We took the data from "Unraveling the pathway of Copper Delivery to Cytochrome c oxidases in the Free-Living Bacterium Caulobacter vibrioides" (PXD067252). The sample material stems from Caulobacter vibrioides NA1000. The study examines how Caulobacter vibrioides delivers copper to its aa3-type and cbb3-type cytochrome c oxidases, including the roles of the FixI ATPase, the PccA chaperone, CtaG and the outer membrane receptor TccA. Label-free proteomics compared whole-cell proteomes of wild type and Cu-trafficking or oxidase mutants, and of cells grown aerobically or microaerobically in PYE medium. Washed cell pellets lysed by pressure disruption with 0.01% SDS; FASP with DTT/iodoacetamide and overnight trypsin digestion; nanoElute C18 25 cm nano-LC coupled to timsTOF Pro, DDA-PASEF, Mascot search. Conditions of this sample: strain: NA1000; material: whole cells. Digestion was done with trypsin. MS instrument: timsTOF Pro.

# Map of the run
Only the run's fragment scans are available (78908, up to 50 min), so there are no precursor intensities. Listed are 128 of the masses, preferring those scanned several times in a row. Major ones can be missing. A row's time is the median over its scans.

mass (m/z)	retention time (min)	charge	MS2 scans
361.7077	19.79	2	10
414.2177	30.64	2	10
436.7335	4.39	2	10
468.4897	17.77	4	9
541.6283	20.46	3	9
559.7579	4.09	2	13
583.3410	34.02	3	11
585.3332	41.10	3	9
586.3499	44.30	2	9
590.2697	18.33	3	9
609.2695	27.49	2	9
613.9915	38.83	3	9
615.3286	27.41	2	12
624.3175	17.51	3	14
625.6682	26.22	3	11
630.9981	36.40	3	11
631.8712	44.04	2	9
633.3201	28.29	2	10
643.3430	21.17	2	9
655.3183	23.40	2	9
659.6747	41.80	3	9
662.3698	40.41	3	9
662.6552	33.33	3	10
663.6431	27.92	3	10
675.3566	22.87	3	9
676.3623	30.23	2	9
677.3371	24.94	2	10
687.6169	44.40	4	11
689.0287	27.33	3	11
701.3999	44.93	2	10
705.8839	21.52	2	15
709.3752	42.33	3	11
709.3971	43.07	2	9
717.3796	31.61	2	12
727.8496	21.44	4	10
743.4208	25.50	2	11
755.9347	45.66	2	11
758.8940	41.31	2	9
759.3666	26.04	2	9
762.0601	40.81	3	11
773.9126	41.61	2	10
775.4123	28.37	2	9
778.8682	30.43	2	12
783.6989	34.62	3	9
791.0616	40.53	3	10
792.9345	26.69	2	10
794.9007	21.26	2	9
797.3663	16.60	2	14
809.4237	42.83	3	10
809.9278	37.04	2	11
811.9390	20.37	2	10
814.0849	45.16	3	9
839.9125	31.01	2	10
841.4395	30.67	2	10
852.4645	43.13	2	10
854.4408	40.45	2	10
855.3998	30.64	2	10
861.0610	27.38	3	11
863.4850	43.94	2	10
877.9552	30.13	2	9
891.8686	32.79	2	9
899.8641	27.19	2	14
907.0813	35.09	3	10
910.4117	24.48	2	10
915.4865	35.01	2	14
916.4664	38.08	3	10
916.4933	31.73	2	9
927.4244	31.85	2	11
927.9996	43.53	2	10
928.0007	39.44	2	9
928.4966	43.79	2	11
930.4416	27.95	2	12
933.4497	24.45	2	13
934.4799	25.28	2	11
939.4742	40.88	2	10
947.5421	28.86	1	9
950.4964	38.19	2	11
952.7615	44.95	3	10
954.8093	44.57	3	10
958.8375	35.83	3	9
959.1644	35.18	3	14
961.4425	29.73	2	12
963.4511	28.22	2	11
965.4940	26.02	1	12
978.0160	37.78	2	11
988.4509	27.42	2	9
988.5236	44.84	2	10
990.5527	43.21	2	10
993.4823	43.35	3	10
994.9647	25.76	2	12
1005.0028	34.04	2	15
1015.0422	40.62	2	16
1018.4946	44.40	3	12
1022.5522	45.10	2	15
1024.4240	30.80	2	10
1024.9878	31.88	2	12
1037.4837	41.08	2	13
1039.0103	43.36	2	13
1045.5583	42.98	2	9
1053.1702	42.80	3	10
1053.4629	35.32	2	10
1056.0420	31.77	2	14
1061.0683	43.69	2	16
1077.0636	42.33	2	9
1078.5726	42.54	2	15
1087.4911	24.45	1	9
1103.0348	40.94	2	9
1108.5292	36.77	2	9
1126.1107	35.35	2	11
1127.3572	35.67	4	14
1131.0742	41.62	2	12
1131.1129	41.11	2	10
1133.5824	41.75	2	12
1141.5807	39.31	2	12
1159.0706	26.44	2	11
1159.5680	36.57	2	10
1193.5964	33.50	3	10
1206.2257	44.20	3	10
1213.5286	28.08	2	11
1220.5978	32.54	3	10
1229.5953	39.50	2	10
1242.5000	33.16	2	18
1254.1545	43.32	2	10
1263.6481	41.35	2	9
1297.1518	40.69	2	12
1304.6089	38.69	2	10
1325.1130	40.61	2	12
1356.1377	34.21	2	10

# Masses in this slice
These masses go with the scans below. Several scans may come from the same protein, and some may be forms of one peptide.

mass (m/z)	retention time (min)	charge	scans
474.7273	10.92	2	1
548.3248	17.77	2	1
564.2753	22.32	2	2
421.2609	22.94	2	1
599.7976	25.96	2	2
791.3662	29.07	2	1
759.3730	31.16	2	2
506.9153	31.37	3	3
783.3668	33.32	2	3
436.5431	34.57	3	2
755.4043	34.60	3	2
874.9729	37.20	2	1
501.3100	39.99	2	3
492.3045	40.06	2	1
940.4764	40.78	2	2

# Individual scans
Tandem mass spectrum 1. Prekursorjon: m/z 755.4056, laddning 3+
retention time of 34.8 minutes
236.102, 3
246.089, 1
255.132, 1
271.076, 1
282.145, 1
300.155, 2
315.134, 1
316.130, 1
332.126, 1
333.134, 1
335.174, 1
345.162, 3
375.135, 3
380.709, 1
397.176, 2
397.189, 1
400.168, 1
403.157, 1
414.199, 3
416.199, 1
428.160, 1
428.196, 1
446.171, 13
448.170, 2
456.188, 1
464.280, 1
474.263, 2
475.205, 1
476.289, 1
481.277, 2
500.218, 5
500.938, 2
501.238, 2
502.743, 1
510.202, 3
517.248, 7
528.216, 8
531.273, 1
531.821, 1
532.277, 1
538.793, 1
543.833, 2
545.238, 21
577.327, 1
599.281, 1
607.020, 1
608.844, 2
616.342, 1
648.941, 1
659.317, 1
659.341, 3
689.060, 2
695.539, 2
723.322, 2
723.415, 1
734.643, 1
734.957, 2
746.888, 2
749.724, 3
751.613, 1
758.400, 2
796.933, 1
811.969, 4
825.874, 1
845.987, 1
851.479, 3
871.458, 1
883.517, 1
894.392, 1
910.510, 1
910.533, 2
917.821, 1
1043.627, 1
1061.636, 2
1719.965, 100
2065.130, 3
Marked peaks:
474.263: y4
531.273: y5
659.341: y7
758.400: y8
811.969: y17^2
1719.965: y18
332.126: b3
446.171: b4
545.238: b5
851.479: y18-H2O^2
428.160: b4-H2O
528.216: b5-NH3
517.248: a5
749.724: p-NH3^3
246.089: internal MN
282.145: internal PPS
375.135: internal EMN
481.277: internal PPSAK
Best match: AEMNVPPSAKPGLTIVGAGPETK (90%)

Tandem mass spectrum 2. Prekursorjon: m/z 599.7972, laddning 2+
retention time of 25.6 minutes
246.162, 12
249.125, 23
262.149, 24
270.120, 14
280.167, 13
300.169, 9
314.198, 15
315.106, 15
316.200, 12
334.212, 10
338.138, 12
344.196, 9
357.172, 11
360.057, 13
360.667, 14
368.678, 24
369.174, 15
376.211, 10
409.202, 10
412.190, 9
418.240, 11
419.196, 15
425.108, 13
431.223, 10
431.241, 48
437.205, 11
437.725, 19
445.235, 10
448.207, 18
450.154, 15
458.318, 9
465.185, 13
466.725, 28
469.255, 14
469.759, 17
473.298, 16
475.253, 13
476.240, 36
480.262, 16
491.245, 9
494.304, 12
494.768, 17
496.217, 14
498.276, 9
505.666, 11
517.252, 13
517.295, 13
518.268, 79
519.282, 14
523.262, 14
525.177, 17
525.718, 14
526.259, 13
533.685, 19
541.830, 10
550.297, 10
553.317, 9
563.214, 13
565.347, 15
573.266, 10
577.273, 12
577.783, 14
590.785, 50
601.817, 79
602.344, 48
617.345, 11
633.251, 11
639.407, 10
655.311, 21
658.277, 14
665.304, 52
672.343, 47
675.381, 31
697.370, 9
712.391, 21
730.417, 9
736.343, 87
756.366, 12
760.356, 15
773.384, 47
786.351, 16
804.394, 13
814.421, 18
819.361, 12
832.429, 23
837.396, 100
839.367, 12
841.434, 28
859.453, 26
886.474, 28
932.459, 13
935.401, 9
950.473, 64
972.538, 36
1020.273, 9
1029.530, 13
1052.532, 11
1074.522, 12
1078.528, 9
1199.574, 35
Marked peaks:
431.241: y4
518.268: y5
665.304: y6
736.343: y7
368.678: y7^2
837.396: y8
419.196: y8^2
950.473: y9
526.259: y10^2
249.125: b2
672.343: y7-CH4SO
886.474: y9-CH4SO
932.459: y9-H2O
517.252: y10-H2O^2
344.196: b3-H2O
334.212: a3
590.785: p-H2O^2
Best match: FTLTAM(ox)SGQAR (99%)

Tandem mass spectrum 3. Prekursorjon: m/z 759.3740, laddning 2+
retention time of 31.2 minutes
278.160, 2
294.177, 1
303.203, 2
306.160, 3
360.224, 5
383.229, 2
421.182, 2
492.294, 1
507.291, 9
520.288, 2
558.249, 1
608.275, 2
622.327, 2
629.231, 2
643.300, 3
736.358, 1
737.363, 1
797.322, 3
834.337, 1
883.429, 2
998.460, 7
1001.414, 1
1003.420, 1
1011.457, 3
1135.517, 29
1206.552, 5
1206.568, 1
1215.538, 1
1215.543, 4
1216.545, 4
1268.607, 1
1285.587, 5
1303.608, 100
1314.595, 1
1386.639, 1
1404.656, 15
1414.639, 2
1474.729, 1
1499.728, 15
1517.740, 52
Marked peaks:
303.203: y3
360.224: y4
507.291: y5
736.358: y7
883.429: y8
998.460: y9
1135.517: y10
1206.552: y11
1303.608: y12
1404.656: y13
383.229: b4
520.288: b5
1011.457: b9
1215.543: b11
608.275: b11^2
1285.587: y12-H2O
643.300: y12-H2O^2
1386.639: y13-H2O
492.294: a5
1517.740: p
421.182: internal PAHD
1216.545: b11 M+1
Best match: ITPAHDFNDFGVGK (99%)

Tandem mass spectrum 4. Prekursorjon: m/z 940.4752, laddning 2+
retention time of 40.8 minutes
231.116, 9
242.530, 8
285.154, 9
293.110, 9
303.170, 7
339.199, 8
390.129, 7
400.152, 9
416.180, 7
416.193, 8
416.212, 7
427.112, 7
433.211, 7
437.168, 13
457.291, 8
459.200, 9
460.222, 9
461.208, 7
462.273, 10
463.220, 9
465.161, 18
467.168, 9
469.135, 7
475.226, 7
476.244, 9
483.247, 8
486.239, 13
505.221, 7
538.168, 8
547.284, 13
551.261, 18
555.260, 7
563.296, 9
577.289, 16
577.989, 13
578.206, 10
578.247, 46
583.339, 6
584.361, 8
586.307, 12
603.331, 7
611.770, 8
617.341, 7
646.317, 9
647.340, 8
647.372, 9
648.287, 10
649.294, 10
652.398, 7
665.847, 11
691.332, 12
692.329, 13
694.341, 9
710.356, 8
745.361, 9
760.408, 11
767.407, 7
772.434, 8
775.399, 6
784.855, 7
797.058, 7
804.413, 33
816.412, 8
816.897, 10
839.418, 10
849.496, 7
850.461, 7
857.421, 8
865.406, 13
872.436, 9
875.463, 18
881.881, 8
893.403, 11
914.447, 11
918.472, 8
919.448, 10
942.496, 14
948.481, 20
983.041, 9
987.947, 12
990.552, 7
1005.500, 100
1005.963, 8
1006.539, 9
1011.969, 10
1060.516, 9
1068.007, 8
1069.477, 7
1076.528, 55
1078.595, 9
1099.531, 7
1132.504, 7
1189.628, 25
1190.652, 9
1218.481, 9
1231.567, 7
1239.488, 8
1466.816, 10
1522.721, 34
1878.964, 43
Marked peaks:
948.481: y8
1005.500: y9
1076.528: y10
1189.628: y11
578.247: b5
691.332: b6
804.413: b7
875.463: b8
586.307: y11-H2O^2
461.208: internal PAYE
463.220: internal GEYL
465.161: internal DGEY
Best match: IDGEYLIAGPAYEEIAR (90%)

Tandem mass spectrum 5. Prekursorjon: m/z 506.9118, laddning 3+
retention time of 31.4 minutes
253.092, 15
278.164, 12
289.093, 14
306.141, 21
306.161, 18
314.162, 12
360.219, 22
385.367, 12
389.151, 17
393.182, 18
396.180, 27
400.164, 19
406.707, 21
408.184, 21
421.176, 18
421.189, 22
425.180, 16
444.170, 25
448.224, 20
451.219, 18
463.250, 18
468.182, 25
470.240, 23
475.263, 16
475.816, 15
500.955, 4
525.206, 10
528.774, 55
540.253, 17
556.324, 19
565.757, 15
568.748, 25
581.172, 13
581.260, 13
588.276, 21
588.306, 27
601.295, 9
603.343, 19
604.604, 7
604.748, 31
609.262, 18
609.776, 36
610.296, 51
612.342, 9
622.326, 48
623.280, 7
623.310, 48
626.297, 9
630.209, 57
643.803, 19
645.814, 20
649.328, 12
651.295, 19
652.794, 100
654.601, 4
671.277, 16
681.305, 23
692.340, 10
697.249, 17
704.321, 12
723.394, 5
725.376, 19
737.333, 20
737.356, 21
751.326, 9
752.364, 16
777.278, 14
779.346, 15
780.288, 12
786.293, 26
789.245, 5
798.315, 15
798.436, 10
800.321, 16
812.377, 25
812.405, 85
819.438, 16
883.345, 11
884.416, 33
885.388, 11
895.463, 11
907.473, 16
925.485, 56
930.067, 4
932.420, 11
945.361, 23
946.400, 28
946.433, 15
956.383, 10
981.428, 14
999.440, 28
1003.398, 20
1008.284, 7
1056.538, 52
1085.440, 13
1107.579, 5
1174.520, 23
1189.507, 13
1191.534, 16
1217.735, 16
Compared with scan 3, the neutral mass is about 0.98 Da heavier. Recurring here: that scan's y4. Shifted by that mass: scan 3's y8 to 884.416, y9 to 999.440.
Marked peaks:
360.219: y4
622.326: y6
737.356: y7
884.416: y8
999.440: y9
568.748: y10^2
652.794: y12^2
981.428: y9-H2O
1189.507: y11-H2O
643.803: y12-H2O^2
Best match: ITPAHDFN(deam)DFGVGK (98%)

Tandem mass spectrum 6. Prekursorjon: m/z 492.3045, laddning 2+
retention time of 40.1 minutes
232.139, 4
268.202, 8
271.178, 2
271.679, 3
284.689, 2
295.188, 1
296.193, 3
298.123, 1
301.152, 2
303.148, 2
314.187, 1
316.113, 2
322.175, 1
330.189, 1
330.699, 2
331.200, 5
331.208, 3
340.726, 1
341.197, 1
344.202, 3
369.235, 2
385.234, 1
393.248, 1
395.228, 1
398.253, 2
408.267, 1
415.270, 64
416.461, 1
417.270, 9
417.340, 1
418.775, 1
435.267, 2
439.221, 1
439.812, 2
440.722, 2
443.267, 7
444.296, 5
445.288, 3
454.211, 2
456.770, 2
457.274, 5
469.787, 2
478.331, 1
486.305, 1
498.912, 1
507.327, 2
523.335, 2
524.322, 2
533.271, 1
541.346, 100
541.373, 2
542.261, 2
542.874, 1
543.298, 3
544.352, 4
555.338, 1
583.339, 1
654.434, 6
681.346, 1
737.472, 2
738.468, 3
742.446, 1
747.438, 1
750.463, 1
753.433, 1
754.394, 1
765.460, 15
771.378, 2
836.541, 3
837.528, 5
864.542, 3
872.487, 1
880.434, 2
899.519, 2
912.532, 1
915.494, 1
Marked peaks:
232.139: y2
331.208: y3
444.296: y4
541.346: y5
271.178: y5^2
654.434: y6
737.472: y7
369.235: y7^2
836.541: y8
418.775: y8^2
443.267: b4
314.187: y3-NH3
524.322: y5-NH3
415.270: a4
Best match: FVT(-h2o)LPIVGR (85%)

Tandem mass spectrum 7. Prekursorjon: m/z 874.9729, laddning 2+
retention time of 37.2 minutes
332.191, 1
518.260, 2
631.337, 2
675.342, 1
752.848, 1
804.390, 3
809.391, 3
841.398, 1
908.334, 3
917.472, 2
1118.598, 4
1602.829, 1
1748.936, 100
Marked peaks:
332.191: y3
518.260: y5
631.337: y6
809.391: b6
1118.598: b9
1602.829: b14
1748.936: p
Best match: RYFNVEPLVIGENAK (90%)

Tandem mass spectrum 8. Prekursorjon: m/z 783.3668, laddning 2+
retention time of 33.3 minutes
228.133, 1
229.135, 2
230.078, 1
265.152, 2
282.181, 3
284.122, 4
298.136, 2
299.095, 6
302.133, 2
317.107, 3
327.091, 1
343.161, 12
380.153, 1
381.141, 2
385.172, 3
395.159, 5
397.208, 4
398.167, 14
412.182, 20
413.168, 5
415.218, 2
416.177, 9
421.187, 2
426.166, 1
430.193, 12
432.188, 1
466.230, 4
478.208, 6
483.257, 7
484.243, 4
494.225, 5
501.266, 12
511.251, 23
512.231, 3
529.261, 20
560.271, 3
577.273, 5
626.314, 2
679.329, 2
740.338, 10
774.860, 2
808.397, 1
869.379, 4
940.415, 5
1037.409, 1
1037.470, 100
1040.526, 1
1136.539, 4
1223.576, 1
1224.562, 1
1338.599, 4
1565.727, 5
Marked peaks:
421.187: y3
478.208: y4
577.273: y5
740.338: y6
869.379: y7
940.415: y8
1037.470: y9
1136.539: y10
1223.576: y11
1338.599: y12
228.133: b2
343.161: b3
430.193: b4
529.261: b5
626.314: b6
412.182: b4-H2O
413.168: b4-NH3
511.251: b5-H2O
512.231: b5-NH3
501.266: a5
774.860: p-NH3^2
1565.727: p
230.078: internal ND
284.122: internal DSV-H2O
302.133: internal DSV
317.107: internal NDS
397.208: internal VPAE
416.177: internal NDSV
560.271: internal PAEYV
Best match: LNDSVPAEYVGMDR (99%)

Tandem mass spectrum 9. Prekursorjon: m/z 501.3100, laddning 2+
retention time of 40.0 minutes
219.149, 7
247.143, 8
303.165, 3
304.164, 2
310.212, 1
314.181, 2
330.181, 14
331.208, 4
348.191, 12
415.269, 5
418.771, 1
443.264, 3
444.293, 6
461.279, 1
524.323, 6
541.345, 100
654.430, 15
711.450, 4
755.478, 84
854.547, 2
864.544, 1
Relative to scan 6, the neutral mass is about 18.01 Da heavier. The peaks in common include that scan's y3, y4, y5 and y6. Moved by the same mass: scan 6's b4 to 461.279, y7 to 755.478, y8 to 854.547.
Marked peaks:
331.208: y3
444.293: y4
541.345: y5
654.430: y6
755.478: y7
854.547: y8
247.143: b2
348.191: b3
461.279: b4
314.181: y3-NH3
524.323: y5-NH3
418.771: y8-H2O^2
330.181: b3-H2O
443.264: b4-H2O
219.149: a2
310.212: internal PIV
Best match: FVTLPIVGR (99%)

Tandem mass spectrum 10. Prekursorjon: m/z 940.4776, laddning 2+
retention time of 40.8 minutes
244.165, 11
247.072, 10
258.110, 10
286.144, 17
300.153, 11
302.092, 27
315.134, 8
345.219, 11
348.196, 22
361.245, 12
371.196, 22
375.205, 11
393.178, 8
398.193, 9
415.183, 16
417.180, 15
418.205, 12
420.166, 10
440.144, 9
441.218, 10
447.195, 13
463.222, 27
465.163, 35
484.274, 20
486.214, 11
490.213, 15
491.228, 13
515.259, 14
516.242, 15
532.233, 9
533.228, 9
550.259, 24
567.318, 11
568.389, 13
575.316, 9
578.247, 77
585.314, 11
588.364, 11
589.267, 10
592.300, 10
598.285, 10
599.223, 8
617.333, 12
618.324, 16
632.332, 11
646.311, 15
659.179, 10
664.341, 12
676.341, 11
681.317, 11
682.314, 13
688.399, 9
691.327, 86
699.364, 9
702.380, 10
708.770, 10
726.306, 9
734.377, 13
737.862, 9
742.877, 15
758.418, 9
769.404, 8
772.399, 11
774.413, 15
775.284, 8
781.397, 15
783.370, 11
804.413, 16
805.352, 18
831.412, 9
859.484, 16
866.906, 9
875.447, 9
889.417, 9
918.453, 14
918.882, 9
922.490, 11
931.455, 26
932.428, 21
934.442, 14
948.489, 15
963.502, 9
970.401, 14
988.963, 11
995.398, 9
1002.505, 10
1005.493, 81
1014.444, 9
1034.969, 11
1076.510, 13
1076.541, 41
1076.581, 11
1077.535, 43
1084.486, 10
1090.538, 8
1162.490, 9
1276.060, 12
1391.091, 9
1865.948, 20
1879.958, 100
Same precursor as scan 4 and at about the same time. Shared peaks include that scan's b5, b6, b7, b8, y8, y9 and y10.
Marked peaks:
617.333: y5
948.489: y8
1005.493: y9
1076.541: y10
286.144: b3
415.183: b4
578.247: b5
691.327: b6
804.413: b7
875.447: b8
931.455: p-H2O^2
1879.958: p
463.222: internal GEYL
465.163: internal DGEY
Best match: IDGEYLIAGPAYEEIAR (99%)

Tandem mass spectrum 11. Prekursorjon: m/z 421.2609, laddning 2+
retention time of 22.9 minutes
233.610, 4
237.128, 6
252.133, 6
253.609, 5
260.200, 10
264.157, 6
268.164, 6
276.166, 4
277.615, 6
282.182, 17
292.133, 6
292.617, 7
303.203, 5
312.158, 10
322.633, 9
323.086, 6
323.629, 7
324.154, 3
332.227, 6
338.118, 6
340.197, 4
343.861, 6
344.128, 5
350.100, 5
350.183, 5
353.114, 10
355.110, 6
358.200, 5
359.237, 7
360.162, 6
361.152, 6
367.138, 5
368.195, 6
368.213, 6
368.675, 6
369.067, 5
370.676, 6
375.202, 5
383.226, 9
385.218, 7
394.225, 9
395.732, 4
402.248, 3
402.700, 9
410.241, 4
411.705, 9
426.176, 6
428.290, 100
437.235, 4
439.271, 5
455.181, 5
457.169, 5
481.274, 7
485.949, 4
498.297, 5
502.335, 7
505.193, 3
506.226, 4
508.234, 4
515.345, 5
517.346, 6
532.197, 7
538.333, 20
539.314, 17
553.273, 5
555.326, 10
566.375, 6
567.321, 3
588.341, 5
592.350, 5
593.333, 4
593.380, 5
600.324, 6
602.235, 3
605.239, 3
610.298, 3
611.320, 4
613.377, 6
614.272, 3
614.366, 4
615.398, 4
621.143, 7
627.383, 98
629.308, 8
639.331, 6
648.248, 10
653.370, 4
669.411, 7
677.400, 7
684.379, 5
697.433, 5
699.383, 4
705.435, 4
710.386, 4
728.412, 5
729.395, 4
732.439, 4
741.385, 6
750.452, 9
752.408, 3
Marked peaks: -
Best match: no peptide assigned

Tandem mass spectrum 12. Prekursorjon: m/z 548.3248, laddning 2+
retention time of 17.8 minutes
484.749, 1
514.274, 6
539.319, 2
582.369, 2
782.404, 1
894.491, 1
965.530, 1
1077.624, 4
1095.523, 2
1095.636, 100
Marked peaks:
514.274: y5
582.369: b5
894.491: y8-NH3
965.530: y9-NH3
539.319: p-H2O^2
1095.636: p
Best match: IAIQRPAGNR (60%)

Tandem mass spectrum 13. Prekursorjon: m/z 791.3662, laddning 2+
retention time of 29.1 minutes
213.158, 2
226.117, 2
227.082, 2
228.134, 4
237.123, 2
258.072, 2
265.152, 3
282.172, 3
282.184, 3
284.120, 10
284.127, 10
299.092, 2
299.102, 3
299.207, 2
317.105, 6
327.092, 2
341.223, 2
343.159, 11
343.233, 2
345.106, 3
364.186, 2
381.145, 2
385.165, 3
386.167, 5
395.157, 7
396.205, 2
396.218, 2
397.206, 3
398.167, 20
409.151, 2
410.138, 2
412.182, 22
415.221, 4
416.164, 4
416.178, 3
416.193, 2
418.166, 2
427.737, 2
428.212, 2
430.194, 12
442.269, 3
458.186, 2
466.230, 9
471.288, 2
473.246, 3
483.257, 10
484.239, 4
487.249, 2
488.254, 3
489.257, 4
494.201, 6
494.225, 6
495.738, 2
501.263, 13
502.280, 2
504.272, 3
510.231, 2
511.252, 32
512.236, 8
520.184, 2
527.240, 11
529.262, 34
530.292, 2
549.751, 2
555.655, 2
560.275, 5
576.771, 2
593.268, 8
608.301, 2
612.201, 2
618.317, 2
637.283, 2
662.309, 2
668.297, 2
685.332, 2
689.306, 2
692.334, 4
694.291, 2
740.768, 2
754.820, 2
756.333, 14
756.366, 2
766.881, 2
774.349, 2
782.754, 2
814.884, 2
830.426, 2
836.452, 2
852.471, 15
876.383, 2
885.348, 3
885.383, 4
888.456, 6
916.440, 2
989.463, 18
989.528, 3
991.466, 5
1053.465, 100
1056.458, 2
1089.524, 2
Relative to scan 8, the neutral mass is about 16.00 Da heavier. Shared peaks include that scan's b2, b3, b4 and b5. Shifted by that mass: that scan's y4 to 494.201, y5 to 593.268, y6 to 756.333, y7 to 885.383, y9 to 1053.465.
Marked peaks:
494.201: y4
593.268: y5
756.333: y6
885.383: y7
1053.465: y9
527.240: y9^2
576.771: y10^2
228.134: b2
343.159: b3
430.194: b4
529.262: b5
989.463: b9
692.334: y6-CH4SO
412.182: b4-H2O
511.252: b5-H2O
512.236: b5-NH3
608.301: b6-H2O
501.263: a5
397.206: internal VPAE
416.178: internal NDSV
560.275: internal PAEYV
Best match: LNDSVPAEYVGM(ox)DR (99%)

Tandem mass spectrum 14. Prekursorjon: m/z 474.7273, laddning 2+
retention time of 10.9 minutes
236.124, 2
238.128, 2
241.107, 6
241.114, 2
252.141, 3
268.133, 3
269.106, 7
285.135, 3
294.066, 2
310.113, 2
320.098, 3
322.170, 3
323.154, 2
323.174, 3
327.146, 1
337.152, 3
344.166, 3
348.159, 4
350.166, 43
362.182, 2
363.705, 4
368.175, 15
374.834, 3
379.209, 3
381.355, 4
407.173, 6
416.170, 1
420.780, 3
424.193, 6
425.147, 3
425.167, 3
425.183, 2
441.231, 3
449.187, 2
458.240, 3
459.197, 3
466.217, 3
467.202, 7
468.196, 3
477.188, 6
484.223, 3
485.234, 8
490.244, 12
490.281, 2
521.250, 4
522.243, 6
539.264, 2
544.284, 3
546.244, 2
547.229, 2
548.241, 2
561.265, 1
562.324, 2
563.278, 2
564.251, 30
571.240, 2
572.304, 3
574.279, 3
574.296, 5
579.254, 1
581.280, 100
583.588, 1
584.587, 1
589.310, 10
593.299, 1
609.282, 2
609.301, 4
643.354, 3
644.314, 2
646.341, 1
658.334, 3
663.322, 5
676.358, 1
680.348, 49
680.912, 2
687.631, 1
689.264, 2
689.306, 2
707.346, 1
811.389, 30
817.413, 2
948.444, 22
Marked peaks:
484.223: y4
581.280: y5
680.348: y6
811.389: y7
269.106: b2
368.175: b3
467.202: y4-NH3
564.251: y5-NH3
663.322: y6-NH3
350.166: b3-H2O
241.114: a2
466.217: p-NH3^2
948.444: p
310.113: internal HGD
Best match: HMVPHGDR (99%)

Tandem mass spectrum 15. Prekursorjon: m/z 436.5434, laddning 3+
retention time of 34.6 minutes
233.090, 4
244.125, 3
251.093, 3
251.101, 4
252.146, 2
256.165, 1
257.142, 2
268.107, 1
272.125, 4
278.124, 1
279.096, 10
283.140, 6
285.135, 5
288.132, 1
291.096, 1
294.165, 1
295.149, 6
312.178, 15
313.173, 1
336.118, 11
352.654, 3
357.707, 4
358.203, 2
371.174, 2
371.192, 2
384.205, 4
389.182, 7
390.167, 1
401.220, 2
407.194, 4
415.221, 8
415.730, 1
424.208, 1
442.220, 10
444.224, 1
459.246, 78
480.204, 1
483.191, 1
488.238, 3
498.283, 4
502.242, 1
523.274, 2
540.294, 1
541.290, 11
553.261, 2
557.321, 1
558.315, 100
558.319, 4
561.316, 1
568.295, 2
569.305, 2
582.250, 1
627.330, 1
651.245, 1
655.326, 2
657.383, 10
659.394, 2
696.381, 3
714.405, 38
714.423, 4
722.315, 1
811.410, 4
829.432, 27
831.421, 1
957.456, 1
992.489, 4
Marked peaks: -
Best match: unknown

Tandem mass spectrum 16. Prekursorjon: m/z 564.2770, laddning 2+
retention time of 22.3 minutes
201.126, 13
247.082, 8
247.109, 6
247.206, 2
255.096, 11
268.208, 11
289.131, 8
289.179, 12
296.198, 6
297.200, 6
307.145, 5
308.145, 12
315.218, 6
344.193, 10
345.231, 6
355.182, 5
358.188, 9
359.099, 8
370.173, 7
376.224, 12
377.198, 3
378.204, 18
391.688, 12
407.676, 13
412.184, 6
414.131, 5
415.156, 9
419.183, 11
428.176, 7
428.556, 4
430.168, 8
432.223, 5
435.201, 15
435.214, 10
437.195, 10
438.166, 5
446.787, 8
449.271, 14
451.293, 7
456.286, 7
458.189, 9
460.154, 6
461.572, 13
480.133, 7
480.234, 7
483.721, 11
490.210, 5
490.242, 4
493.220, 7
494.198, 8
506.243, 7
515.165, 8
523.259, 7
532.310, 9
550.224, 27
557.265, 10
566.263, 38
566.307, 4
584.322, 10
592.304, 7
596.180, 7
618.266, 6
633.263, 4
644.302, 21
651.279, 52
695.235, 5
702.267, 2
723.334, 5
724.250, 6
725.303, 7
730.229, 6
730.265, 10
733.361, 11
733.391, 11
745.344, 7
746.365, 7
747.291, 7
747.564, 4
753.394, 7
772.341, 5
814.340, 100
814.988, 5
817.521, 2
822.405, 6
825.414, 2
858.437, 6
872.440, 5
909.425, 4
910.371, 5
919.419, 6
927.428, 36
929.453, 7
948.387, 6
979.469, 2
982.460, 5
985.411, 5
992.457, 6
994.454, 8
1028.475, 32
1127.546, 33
Marked peaks:
307.145: y2
435.201: y4
550.224: y5
651.279: y6
814.340: y7
407.676: y7^2
927.428: y8
1028.475: y9
201.126: b2
633.263: y6-H2O
909.425: y8-H2O
296.198: b3-H2O
1127.546: p
378.204: internal TIY
Best match: VTIYTDGAC(cam)K (99%)

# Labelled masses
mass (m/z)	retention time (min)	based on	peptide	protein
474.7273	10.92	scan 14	HMVPHGDR	valS
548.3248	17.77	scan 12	IAIQRPAGNR (uncertain)	coaX, if the peptide is right
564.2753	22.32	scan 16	VTIYTDGAC(cam)K	rnhA
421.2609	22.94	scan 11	unlabelled	-
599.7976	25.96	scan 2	FTLTAM(ox)SGQAR	valS
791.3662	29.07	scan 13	LNDSVPAEYVGM(ox)DR	valS
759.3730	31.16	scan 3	ITPAHDFNDFGVGK	valS
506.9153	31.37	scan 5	ITPAHDFN(deam)DFGVGK	valS
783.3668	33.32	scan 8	LNDSVPAEYVGMDR	valS
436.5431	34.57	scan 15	unlabelled	-
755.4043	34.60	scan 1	AEMNVPPSAKPGLTIVGAGPETK	valS
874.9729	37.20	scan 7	RYFNVEPLVIGENAK	coaX
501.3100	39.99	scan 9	FVTLPIVGR	valS
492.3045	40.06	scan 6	FVT(-h2o)LPIVGR	valS
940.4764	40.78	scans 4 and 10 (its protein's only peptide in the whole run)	IDGEYLIAGPAYEEIAR	Uncharacterized protein (A0A0H3C722) (rests on one peptide)

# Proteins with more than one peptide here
- Scans 1, 2, 3, 5, 6, 8, 9, 13 and 14: 6 peptides of Valine--tRNA ligase (valS, Q9A8N3). These scans cover residues 264-272, 293-306, 322-335, 360-367, 573-583 and 768-790 of its 906 residues.